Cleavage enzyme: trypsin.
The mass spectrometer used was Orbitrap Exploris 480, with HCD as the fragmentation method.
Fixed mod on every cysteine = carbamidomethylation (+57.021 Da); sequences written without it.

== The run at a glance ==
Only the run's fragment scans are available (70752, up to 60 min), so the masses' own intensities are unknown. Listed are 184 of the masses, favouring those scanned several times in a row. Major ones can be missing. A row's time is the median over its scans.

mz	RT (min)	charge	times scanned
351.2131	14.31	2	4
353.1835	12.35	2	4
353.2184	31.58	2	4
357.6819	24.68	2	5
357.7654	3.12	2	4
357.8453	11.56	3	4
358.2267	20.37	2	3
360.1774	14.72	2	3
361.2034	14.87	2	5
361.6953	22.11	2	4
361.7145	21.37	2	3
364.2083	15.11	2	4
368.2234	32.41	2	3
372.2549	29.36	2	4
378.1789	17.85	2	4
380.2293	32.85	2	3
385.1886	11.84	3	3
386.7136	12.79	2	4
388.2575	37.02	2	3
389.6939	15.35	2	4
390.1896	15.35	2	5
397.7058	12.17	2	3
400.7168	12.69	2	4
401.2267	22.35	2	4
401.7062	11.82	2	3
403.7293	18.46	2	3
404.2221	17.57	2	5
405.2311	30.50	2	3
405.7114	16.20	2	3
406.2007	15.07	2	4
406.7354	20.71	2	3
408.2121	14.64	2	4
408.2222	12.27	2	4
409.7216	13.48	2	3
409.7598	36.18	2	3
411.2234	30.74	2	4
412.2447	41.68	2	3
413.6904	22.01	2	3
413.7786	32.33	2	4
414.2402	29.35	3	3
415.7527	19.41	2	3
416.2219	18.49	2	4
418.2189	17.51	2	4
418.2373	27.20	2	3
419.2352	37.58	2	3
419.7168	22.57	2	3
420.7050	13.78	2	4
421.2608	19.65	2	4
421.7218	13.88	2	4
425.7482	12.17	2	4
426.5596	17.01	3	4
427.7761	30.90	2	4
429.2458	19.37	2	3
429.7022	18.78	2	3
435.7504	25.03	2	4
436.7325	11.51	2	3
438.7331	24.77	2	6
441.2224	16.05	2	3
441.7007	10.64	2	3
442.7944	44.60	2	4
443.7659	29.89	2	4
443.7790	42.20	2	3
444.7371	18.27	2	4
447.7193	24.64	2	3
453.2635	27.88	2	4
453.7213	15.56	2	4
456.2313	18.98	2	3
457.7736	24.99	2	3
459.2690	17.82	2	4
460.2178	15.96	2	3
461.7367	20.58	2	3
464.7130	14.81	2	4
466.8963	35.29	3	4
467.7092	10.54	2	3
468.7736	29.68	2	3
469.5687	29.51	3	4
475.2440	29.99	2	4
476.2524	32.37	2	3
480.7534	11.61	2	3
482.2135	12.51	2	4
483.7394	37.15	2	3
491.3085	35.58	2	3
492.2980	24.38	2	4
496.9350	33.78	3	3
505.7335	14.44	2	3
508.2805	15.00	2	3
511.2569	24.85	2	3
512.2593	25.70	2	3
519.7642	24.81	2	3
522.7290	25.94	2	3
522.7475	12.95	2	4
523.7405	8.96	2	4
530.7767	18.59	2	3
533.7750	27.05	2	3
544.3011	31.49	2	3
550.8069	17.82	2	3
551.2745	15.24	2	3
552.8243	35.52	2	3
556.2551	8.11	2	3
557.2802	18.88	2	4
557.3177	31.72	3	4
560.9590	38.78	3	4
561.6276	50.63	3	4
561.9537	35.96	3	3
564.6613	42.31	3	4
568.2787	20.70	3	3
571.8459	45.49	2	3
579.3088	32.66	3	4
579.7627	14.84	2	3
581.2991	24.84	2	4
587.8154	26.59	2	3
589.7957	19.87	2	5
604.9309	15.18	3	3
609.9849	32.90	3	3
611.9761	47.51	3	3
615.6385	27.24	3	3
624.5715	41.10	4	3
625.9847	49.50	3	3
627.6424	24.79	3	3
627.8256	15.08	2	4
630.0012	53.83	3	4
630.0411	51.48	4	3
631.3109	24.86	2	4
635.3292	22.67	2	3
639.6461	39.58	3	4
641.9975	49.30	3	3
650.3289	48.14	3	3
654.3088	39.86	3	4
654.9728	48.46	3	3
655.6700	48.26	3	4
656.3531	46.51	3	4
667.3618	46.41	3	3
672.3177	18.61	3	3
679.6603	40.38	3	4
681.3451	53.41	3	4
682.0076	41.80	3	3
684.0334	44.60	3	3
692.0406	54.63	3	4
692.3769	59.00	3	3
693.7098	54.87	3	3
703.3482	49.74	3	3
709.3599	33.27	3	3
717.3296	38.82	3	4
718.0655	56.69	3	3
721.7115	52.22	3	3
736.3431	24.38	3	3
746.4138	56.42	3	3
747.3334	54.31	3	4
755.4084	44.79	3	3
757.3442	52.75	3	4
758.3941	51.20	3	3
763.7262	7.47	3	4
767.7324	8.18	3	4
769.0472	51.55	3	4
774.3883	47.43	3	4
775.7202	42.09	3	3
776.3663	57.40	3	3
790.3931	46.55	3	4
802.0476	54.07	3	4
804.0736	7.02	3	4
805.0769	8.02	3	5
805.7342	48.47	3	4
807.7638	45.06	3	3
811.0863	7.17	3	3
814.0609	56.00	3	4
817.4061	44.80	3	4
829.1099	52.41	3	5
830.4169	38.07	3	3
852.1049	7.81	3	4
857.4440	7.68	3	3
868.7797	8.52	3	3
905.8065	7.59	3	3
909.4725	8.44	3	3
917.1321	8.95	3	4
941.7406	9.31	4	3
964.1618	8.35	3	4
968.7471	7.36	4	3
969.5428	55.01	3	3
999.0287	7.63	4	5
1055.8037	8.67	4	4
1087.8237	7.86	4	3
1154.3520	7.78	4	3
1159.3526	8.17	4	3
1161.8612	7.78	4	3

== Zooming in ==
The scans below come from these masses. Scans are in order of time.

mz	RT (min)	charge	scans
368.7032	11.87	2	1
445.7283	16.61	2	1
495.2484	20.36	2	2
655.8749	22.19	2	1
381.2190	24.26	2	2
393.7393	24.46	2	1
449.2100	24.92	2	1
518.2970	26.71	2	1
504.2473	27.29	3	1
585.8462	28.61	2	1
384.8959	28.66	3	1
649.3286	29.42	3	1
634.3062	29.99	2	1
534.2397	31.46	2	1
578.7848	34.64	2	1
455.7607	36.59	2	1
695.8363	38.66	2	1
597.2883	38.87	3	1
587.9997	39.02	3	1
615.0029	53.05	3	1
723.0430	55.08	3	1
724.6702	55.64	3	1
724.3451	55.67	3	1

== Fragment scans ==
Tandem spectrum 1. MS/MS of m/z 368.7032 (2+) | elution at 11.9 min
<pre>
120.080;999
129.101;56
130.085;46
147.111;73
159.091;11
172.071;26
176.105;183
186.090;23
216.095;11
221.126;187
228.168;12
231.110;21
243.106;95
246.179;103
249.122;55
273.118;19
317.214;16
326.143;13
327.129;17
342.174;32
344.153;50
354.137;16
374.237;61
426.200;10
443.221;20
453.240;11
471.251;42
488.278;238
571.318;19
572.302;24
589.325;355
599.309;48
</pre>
Peak annotations: 147.111 = y1 +K, 246.179 = y2 +V, 317.214 = y3 +A, 374.237 = y4 +G, 488.278 = y5 +N, 589.325 = y6 +T, 249.122 = b2 +FT, 129.101 = y1-18, 130.085 = y1-17, 228.168 = y2-18, 471.251 = y5-17, 571.318 = y6-18, 572.302 = y6-17, 231.110 = b2-18, 221.126 = a2, 172.071 = int NG, 216.095 = int TN, 243.106 = int NGA, 273.118 = int TNG, 342.174 = int NGAV, 344.153 = int TNGA, 120.080 = imm. F
Top candidate: FTNGAVK - very high

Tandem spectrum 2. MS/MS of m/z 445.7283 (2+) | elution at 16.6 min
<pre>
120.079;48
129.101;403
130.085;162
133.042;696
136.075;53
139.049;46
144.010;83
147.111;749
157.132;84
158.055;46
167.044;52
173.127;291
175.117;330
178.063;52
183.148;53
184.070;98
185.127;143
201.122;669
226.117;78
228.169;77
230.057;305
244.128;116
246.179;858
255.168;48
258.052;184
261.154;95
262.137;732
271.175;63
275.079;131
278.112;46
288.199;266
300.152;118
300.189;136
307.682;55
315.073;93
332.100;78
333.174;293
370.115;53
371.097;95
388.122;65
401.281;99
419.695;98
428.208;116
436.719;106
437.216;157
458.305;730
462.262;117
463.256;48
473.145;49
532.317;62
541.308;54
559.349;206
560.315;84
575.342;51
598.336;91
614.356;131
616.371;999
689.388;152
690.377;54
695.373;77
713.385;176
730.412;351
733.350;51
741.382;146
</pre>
Peak annotations: 175.117 = y1 +R, 288.199 = y2 +I, 401.281 = y3 +I, 458.305 = y4 +G, 559.349 = y5 +T, 616.371 = y6 +G, 730.412 = y7 +N, 275.079 = b2 +CN, 332.100 = b3 +G, 271.175 = y2-17, 713.385 = y7-17, 258.052 = b2-17, 315.073 = b3-17, 473.145 = b5-17, 133.042 = a1, 436.719 = precursor-18(2+), 437.216 = precursor-17(2+)
Top candidate: CNGTGIIR - very high

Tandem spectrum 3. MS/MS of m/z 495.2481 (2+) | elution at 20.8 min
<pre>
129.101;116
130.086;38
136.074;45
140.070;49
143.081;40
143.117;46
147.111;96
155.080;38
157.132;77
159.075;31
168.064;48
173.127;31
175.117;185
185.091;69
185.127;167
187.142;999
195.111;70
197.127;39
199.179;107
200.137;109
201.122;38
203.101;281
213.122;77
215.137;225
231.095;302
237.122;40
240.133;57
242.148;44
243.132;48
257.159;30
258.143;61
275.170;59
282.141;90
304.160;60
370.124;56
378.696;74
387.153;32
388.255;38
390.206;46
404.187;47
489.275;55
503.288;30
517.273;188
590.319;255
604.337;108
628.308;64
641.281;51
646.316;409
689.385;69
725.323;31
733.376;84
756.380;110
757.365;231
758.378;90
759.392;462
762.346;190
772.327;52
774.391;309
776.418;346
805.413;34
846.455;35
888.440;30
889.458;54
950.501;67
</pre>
Peak annotations: 175.117 = y1 +R, 404.187 = y3 +ND, 517.273 = y4 +L, 646.316 = y5 +E, 759.392 = y6 +I, 888.440 = y7 +E, 231.095 = b2 +TE, 628.308 = y5-18, 203.101 = a2
Top candidate: TEIELNDR - high

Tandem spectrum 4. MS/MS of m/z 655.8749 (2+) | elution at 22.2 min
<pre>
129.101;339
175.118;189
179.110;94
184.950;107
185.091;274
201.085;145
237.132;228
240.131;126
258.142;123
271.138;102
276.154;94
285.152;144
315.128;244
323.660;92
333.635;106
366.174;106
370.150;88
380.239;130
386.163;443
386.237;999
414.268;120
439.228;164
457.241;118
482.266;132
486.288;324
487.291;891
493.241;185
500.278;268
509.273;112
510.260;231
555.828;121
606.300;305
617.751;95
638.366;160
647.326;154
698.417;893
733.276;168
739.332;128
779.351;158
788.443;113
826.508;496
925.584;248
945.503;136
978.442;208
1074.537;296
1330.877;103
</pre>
Peak annotations: 175.118 = y1 +R, 698.417 = y6, 826.508 = y7 +K, 925.584 = y8 +V, 555.828 = y10(2+) +NA, 201.085 = b2 +AE, 315.128 = b3 +N, 386.163 = b4 +A, 285.152 = int NAV
Top candidate: AENAVKPLIAER - very high

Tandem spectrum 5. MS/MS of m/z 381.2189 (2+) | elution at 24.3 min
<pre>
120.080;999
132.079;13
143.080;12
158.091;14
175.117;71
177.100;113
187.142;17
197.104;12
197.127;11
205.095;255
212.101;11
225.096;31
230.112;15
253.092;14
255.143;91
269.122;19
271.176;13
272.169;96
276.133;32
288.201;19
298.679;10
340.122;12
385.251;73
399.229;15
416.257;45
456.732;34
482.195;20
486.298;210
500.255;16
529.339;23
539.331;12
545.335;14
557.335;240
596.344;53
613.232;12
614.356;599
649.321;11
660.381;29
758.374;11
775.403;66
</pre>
Peak annotations: 175.117 = y1 +R, 272.169 = y2 +P, 385.251 = y3 +L, 486.298 = y4 +T, 557.335 = y5 +A, 614.356 = y6 +G, 205.095 = b2 +FG, 276.133 = b3 +A, 158.091 = y1-17, 255.143 = y2-17, 596.344 = y6-18, 298.679 = y6-18(2+), 177.100 = a2, 120.080 = imm. F
Top candidate: FGATLPR - very high
Likely interfering peptide: AASHDMLQLR, 3+, precursor 381.20. Ions: 143.080 = b2, 230.112 = b3, 288.201 = y2, 416.257 = y3, 482.195 = b5, 529.339 = y4, 613.232 = b6, 660.381 = y5, 775.403 = y6

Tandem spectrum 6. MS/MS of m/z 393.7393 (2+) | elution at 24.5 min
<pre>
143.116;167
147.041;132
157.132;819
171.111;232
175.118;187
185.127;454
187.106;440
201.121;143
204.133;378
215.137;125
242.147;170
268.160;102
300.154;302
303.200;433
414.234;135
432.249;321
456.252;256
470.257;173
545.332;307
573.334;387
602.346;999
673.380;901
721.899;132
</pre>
Peak annotations: 204.133 = y2 +GK, 432.249 = y4 +LD, 545.332 = y5 +L, 602.346 = y6 +G, 673.380 = y7 +A, 185.127 = b2 +LA, 242.147 = b3 +G, 187.106 = y2-17, 414.234 = y4-18, 157.132 = a2, 143.116 = int GL-28, 171.111 = int GL
Top candidate: LAGLLDGK - high

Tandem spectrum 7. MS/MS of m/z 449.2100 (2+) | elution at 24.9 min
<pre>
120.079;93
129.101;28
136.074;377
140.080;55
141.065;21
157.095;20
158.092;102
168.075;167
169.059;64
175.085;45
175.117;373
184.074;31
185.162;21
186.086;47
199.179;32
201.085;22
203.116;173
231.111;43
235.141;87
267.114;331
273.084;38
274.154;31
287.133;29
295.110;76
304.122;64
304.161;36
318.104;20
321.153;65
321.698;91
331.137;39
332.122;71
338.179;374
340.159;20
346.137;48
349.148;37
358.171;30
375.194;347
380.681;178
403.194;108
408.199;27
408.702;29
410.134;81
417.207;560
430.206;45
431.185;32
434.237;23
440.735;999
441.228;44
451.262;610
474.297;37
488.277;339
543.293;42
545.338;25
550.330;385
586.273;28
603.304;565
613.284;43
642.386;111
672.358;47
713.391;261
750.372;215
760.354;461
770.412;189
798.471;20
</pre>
Peak annotations: 175.117 = y1 +R, 304.161 = y2 +E, 375.194 = y3 +A, 488.277 = y4 +I, 603.304 = y5 +D, 750.372 = y6 +F, 295.110 = b2 +M(+15.99)F, 410.134 = b3 +D, 158.092 = y1-17, 287.133 = y2-17, 358.171 = y3-17, 586.273 = y5-17, 231.111 = b2-64, 346.137 = b3-64, 267.114 = a2, 417.207 = precursor-64(2+), 120.079 = imm. F
Top candidate: M(+15.99)FDIAER - very high
Likely interfering peptide: QGYVIYR, 2+, precursor 449.74. Ions: 186.086 = b2, 338.179 = y2, 349.148 = b3, 451.262 = y3, 550.330 = y4, 713.391 = y5, 770.412 = y6

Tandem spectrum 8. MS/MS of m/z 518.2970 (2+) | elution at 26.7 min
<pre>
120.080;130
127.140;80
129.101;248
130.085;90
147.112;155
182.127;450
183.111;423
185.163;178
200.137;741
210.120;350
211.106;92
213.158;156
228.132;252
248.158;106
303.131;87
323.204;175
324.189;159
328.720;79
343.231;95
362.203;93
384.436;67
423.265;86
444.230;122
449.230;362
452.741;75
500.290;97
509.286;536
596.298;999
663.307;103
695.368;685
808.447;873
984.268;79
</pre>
Peak annotations: 147.112 = y1 +K, 248.158 = y2 +T, 362.203 = y3 +N, 449.230 = y4 +S, 596.298 = y5 +F, 695.368 = y6 +V, 808.447 = y7 +I, 228.132 = b2 +QV, 129.101 = y1-18, 130.085 = y1-17, 210.120 = b2-18, 211.106 = b2-17, 323.204 = b3-18, 324.189 = b3-17, 200.137 = a2, 509.286 = precursor-18(2+), 185.163 = int VI-28, 213.158 = int VI, 120.080 = imm. F
Top candidate: QVIVFSNTK - very high

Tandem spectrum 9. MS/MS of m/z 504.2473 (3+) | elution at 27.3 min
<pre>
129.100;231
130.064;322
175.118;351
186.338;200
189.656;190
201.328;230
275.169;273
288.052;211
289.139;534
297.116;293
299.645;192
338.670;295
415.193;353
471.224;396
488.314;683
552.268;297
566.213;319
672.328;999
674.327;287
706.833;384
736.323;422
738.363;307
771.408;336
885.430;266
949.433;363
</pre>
Peak annotations: nothing assigned
Top candidate: unidentified

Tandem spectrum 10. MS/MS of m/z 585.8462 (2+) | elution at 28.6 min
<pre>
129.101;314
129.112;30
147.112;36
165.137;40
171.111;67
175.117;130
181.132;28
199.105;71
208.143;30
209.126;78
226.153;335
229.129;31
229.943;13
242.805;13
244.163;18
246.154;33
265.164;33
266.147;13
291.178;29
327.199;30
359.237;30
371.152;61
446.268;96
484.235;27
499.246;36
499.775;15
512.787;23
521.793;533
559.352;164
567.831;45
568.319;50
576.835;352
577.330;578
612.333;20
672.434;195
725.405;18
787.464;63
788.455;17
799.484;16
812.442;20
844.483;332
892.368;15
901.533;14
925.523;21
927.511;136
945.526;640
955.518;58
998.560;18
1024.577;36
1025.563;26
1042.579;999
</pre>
Peak annotations: 175.117 = y1 +R, 246.154 = y2 +A, 359.237 = y3 +I, 446.268 = y4 +S, 559.352 = y5 +L, 672.434 = y6 +I, 787.464 = y7 +D, 844.483 = y8 +G, 945.526 = y9 +T, 1042.579 = y10 +P, 521.793 = y10(2+), 226.153 = b2 +KP, 327.199 = b3 +T, 499.246 = b5 +GD, 612.333 = b6 +I, 812.442 = b8 +LS, 925.523 = b9 +I, 229.129 = y2-17, 927.511 = y9-18, 1024.577 = y10-18, 512.787 = y10-18(2+), 208.143 = b2-18, 209.126 = b2-17, 576.835 = precursor-18(2+), 577.330 = precursor-17(2+), 171.111 = int PT-28, 199.105 = int PT, 371.152 = int PTGD, 484.235 = int PTGDI, 129.112 = imm. R
Top candidate: KPTGDILSIAR - very high

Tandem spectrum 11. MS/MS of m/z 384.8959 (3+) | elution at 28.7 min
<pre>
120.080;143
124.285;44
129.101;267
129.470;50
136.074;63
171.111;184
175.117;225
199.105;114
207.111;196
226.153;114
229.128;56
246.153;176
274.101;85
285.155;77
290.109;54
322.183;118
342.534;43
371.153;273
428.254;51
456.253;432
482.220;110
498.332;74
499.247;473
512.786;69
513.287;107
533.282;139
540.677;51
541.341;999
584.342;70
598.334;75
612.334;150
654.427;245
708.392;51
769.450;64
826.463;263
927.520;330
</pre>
Relative to scan 10, the neutral mass is about 18.01 Da lighter. Shared peaks include that scan's b2, b5, b6, y1 and y2. Shifted by that mass: that scan's y4 to 428.254, y5 to 541.341, y6 to 654.427, y7 to 769.450, y8 to 826.463.
Peak annotations: 175.117 = y1 +R, 246.153 = y2 +A, 428.254 = y4 +S(-18.01)I, 541.341 = y5 +L, 654.427 = y6 +I, 769.450 = y7 +D, 826.463 = y8 +G, 927.520 = y9 +T, 512.786 = y10(2+) +P, 226.153 = b2 +KP, 499.247 = b5 +TGD, 612.334 = b6 +I, 229.128 = y2-17, 482.220 = b5-17, 708.392 = b7-17, 171.111 = int PT-28, 199.105 = int PT, 274.101 = int TGD, 371.153 = int PTGD
Top candidate: KPTGDILS(-18.01)IAR - high

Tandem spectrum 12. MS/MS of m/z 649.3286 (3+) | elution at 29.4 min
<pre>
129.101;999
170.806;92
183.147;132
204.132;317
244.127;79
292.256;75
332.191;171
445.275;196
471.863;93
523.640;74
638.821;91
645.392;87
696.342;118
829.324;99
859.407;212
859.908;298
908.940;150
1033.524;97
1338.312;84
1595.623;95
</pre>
Peak annotations: 204.132 = y2 +GK, 332.191 = y3 +Q, 445.275 = y4 +I, 645.392 = y6 +SI, 1033.524 = y9 +CDL, 638.821 = y11(2+) +KD, 696.342 = y12(2+) +D, 859.407 = y14(2+) +YY, 908.940 = y15(2+) +V, 129.101 = y1-18, 244.127 = int DK, 859.908 = y14(2+)+i
Top candidate: KVYYDKDCDLSIIQGK as its M+1 isotope - very high

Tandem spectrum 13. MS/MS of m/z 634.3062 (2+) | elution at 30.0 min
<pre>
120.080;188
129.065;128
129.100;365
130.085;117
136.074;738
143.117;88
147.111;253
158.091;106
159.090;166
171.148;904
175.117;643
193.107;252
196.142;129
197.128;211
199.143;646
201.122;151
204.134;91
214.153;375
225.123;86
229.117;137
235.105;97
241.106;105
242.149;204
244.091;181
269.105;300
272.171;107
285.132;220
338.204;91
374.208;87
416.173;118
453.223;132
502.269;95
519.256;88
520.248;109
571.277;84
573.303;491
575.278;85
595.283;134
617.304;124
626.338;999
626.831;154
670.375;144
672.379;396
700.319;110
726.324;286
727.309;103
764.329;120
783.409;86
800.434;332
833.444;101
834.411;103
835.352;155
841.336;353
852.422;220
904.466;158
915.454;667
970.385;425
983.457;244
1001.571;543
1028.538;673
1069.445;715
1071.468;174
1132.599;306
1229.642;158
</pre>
Peak annotations: 175.117 = y1 +R, 595.283 = y5, 726.324 = y6 +M, 841.336 = y7 +D, 970.385 = y8 +E, 1069.445 = y9 +V, 199.143 = b2 +VV, 158.091 = y1-17, 171.148 = a2, 136.074 = imm. Y
Top candidate: VVVEDMAAYDR - high

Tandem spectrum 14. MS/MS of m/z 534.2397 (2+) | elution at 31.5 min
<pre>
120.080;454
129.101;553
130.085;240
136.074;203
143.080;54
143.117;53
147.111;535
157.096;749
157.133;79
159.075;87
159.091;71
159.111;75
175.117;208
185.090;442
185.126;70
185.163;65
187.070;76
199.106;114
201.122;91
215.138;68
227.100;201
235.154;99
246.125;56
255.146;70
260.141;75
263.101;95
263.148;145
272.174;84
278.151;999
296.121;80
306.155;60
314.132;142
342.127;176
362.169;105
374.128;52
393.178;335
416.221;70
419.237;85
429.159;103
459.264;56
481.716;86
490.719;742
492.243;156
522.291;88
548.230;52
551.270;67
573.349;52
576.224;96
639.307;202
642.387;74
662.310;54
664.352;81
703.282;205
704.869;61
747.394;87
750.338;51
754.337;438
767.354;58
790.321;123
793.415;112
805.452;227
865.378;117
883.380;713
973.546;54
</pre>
Peak annotations: 147.111 = y1 +K, 278.151 = y2 +M, 393.178 = y3 +D, 492.243 = y4 +V, 639.307 = y5 +F, 754.337 = y6 +D, 883.380 = y7 +E, 490.719 = y8(2+) +P, 185.090 = b2 +SP, 314.132 = b3 +E, 429.159 = b4 +D, 576.224 = b5 +F, 790.321 = b7 +VD, 129.101 = y1-18, 130.085 = y1-17, 260.141 = y2-18, 481.716 = y8-18(2+), 296.121 = b3-18, 157.096 = a2, 548.230 = a5, 199.106 = int PE-28, 227.100 = int PE, 263.101 = int DF, 342.127 = int PED, 362.169 = int DFV, 703.282 = int PEDFVD, 120.080 = imm. F
Top candidate: SPEDFVDMK - very high

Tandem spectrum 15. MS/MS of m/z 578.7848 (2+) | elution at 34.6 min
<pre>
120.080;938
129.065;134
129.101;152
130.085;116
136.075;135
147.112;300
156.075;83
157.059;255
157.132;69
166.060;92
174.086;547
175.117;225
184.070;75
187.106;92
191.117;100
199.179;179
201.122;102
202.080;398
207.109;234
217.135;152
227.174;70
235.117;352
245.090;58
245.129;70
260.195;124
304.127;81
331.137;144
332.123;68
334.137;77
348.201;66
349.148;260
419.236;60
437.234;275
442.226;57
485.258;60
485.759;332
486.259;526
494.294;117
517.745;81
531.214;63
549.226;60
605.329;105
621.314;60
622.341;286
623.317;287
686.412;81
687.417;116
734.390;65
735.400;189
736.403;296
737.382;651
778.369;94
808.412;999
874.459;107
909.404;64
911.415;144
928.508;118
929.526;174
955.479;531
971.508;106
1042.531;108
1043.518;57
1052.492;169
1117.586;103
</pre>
Peak annotations: 147.112 = y1 +K, 260.195 = y2 +L, 494.294 = y4 +SF, 737.382 = y6 +DQ, 808.412 = y7 +A, 955.479 = y8 +F, 202.080 = b2 +NS, 349.148 = b3 +F, 129.101 = y1-18, 130.085 = y1-17, 605.329 = y5-17, 184.070 = b2-18, 331.137 = b3-18, 332.123 = b3-17, 174.086 = a2, 334.137 = int FAD, 120.080 = imm. F
Top candidate: NSFADQSFLK - very high

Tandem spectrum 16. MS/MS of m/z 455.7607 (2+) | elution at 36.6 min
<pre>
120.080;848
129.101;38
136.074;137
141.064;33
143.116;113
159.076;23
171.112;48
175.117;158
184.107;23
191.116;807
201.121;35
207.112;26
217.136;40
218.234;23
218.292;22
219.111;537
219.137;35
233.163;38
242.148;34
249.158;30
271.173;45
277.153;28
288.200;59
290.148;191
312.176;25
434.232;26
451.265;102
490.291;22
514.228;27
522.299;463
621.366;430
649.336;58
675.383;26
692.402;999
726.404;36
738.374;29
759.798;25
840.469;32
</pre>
Peak annotations: 175.117 = y1 +R, 288.200 = y2 +L, 451.265 = y3 +Y, 522.299 = y4 +A, 621.366 = y5 +V, 692.402 = y6 +A, 219.111 = b2 +AF, 290.148 = b3 +A, 271.173 = y2-17, 434.232 = y3-17, 675.383 = y6-17, 191.116 = a2, 143.116 = int AV-28, 171.112 = int AV, 242.148 = int AVA, 249.158 = int YL-28, 277.153 = int YL, 120.080 = imm. F, 136.074 = imm. Y
Top candidate: AFAVAYLR - very high

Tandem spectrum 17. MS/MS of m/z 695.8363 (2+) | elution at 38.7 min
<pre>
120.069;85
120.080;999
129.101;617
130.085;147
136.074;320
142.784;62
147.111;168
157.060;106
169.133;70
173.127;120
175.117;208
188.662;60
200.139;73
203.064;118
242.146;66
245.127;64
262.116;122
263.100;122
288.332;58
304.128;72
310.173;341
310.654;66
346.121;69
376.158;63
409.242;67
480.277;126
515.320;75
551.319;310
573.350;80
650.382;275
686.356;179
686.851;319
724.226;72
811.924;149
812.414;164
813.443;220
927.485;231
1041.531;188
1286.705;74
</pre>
Peak annotations: 147.111 = y1 +K, 310.173 = y2 +Y, 409.242 = y3 +V, 480.277 = y4 +A, 551.319 = y5 +A, 650.382 = y6 +V, 813.443 = y7 +Y, 927.485 = y8 +N, 1041.531 = y9 +N, 203.064 = b2 +SD, 129.101 = y1-18, 130.085 = y1-17, 242.146 = int VAA, 262.116 = int FN, 263.100 = int DF, 376.158 = int FNN, 120.080 = imm. F, 136.074 = imm. Y
Top candidate: SDFNNYVAAVYK - very high

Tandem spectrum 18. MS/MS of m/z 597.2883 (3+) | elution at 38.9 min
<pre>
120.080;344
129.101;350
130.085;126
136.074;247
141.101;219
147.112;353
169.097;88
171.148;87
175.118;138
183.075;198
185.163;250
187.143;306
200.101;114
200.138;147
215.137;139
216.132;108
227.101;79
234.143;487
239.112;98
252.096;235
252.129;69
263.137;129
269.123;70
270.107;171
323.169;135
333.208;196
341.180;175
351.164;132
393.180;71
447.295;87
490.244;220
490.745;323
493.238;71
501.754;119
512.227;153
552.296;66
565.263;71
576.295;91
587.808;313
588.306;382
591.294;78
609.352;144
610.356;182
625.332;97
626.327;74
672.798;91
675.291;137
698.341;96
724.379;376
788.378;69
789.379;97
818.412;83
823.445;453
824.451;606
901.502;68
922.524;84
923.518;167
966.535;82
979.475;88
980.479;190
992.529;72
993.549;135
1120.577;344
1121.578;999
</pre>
Peak annotations: nothing assigned
Top candidate: not identified

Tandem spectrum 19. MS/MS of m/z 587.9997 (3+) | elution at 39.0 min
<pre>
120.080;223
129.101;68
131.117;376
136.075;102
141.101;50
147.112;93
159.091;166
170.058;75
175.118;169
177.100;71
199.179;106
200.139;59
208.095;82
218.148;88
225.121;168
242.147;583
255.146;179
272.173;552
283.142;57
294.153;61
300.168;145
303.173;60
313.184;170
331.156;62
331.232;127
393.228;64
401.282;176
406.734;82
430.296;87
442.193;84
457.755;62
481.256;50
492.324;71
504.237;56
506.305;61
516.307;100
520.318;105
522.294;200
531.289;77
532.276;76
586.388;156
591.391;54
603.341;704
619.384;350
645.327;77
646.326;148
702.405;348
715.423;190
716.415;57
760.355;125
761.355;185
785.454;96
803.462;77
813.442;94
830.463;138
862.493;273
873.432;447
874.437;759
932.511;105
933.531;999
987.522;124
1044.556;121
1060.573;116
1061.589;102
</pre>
Peak annotations: 175.118 = y1 +R, 401.282 = y3 +IL, 516.307 = y4 +D, 603.341 = y5 +S, 702.405 = y6 +V, 830.463 = y7 +Q, 520.318 = b5, 619.384 = b6 +V, 803.462 = b8 +PS, 932.511 = b9 +E, 1060.573 = b10 +Q, 813.442 = y7-17, 406.734 = y7-18(2+), 785.454 = b8-18, 393.228 = b8-18(2+), 457.755 = b9-18(2+), 199.179 = a2, 492.324 = a5, 591.391 = a6, 294.153 = int GHV
Top candidate: LIGHVVPSEQVSDILR - very high

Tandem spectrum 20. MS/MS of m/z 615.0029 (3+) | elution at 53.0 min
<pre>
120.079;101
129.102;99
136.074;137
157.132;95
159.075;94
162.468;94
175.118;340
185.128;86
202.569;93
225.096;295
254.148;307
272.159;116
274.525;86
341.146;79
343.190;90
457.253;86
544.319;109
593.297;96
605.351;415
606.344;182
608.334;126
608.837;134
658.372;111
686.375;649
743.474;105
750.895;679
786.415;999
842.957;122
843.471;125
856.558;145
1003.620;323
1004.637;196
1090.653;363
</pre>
Peak annotations: 175.118 = y1 +R, 608.334 = y10(2+), 686.375 = y12(2+) +GV, 750.895 = y13(2+) +E, 786.415 = y14(2+) +A, 842.957 = y15(2+) +L, 159.075 = b2 +GT, 272.159 = b3 +L, 343.190 = b4 +A, 254.148 = b3-18, 157.132 = int LA-28, 185.128 = int LA, 608.837 = y10(2+)+i
Top candidate: GTLAEGVEATLVEELRR - high
Likely interfering peptide: HSFIATLLGIR, 2+, precursor 614.36. Ions: 225.096 = b2, 743.474 = y7, 856.558 = y8, 1003.620 = y9, 1090.653 = y10

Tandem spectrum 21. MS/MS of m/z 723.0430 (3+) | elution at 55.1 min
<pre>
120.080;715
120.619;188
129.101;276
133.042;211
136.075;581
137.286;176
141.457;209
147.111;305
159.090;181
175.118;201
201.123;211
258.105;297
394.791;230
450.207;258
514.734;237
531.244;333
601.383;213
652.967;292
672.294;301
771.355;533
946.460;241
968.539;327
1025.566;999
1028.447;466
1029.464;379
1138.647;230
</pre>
Peak annotations: 147.111 = y1 +K, 601.383 = y5, 968.539 = y8 +GFY, 1025.566 = y9 +G, 1138.647 = y10 +L, 672.294 = b5, 771.355 = b6 +V, 450.207 = b7(2+) +Q, 1028.447 = b8 +E, 514.734 = b8(2+), 129.101 = y1-18, 258.105 = int QE, 120.080 = imm. F, 133.042 = imm. C(cam), 136.075 = imm. Y
Top candidate: IHNFCVQELGGFYLDIIK as its M+1 isotope - high

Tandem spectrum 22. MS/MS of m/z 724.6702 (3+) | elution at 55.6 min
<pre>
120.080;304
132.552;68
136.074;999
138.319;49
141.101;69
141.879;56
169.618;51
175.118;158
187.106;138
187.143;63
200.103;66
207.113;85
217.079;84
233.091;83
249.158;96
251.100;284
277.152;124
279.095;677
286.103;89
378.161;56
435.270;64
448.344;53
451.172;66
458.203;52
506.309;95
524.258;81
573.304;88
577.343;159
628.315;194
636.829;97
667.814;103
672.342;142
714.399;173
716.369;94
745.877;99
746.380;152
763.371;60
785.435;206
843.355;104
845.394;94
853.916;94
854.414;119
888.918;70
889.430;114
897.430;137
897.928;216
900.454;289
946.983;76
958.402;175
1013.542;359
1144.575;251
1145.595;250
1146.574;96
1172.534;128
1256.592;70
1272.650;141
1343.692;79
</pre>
Peak annotations: 175.118 = y1 +R, 435.270 = y3 +FL, 506.309 = y4 +A, 577.343 = y5 +A, 714.399 = y6 +H, 785.435 = y7 +A, 900.454 = y8 +D, 1013.542 = y9 +L, 1144.575 = y10 +M, 1272.650 = y11 +Q, 636.829 = y11(2+), 1343.692 = y12 +A, 672.342 = y12(2+), 745.877 = y13(2+) +F, 853.916 = y15(2+) +SE, 897.430 = y16(2+) +S, 279.095 = b2 +YD, 378.161 = b3 +V, 628.315 = y11-17(2+), 845.394 = y15-17(2+), 888.918 = y16-17(2+), 251.100 = a2, 187.106 = int VS, 200.103 = int AQ, 217.079 = int SE, 120.080 = imm. F, 136.074 = imm. Y, 746.380 = y13(2+)+i, 854.414 = y15(2+)+i, 897.928 = y16(2+)+i
Top candidate: YDVSSEFAQMLDAHAAFLR as its M+1 isotope - high

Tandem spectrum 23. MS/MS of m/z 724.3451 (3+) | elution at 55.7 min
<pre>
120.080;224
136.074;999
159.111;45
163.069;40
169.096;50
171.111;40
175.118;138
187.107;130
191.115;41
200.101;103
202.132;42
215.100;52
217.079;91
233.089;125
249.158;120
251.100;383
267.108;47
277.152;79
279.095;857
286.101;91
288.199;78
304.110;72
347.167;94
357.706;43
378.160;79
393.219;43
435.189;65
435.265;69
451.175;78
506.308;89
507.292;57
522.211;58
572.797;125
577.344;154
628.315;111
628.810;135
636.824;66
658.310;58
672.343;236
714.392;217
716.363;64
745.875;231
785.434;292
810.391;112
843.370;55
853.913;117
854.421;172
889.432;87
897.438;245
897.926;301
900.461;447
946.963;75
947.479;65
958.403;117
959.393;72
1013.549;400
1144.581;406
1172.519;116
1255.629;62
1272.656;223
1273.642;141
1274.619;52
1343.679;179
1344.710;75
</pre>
Peak annotations: 175.118 = y1 +R, 288.199 = y2 +L, 435.265 = y3 +F, 506.308 = y4 +A, 577.344 = y5 +A, 714.392 = y6 +H, 357.706 = y6(2+), 785.434 = y7 +A, 393.219 = y7(2+), 900.461 = y8 +D, 1013.549 = y9 +L, 1144.581 = y10 +M, 572.797 = y10(2+), 1272.656 = y11 +Q, 636.824 = y11(2+), 1343.679 = y12 +A, 672.343 = y12(2+), 745.875 = y13(2+) +F, 810.391 = y14(2+) +E, 853.913 = y15(2+) +S, 897.438 = y16(2+) +S, 946.963 = y17(2+) +V, 279.095 = b2 +YD, 378.160 = b3 +V, 1255.629 = y11-17, 628.315 = y11-17(2+), 251.100 = a2, 159.111 = int VS-28, 169.096 = int VS-18, 187.107 = int VS, 200.101 = int AQ, 215.100 = int DV, 217.079 = int SE, 286.101 = int SSE-18, 304.110 = int SSE, 347.167 = int FAQ, 451.175 = int SSEF, 120.080 = imm. F, 136.074 = imm. Y, 854.421 = y15(2+)+i
Top candidate: YDVSSEFAQMLDAHAAFLR - very high

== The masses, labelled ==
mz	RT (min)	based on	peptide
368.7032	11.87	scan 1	FTNGAVK
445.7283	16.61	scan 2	CNGTGIIR
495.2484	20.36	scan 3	TEIELNDR
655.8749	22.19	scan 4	AENAVKPLIAER
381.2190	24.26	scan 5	FGATLPR
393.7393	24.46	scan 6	LAGLLDGK
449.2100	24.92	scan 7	M(+15.99)FDIAER
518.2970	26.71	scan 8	QVIVFSNTK
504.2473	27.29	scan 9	not assigned
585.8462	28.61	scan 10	KPTGDILSIAR
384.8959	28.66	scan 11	KPTGDILS(-18.01)IAR
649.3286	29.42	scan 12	KVYYDKDCDLSIIQGK as its M+1 isotope
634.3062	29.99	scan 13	VVVEDMAAYDR
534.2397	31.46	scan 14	SPEDFVDMK
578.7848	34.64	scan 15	NSFADQSFLK
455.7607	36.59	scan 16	AFAVAYLR
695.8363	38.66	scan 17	SDFNNYVAAVYK
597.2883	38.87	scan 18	not assigned
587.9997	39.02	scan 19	LIGHVVPSEQVSDILR
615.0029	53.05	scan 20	GTLAEGVEATLVEELRR
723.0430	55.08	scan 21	IHNFCVQELGGFYLDIIK as its M+1 isotope
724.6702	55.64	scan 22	YDVSSEFAQMLDAHAAFLR as its M+1 isotope
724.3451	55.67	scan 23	YDVSSEFAQMLDAHAAFLR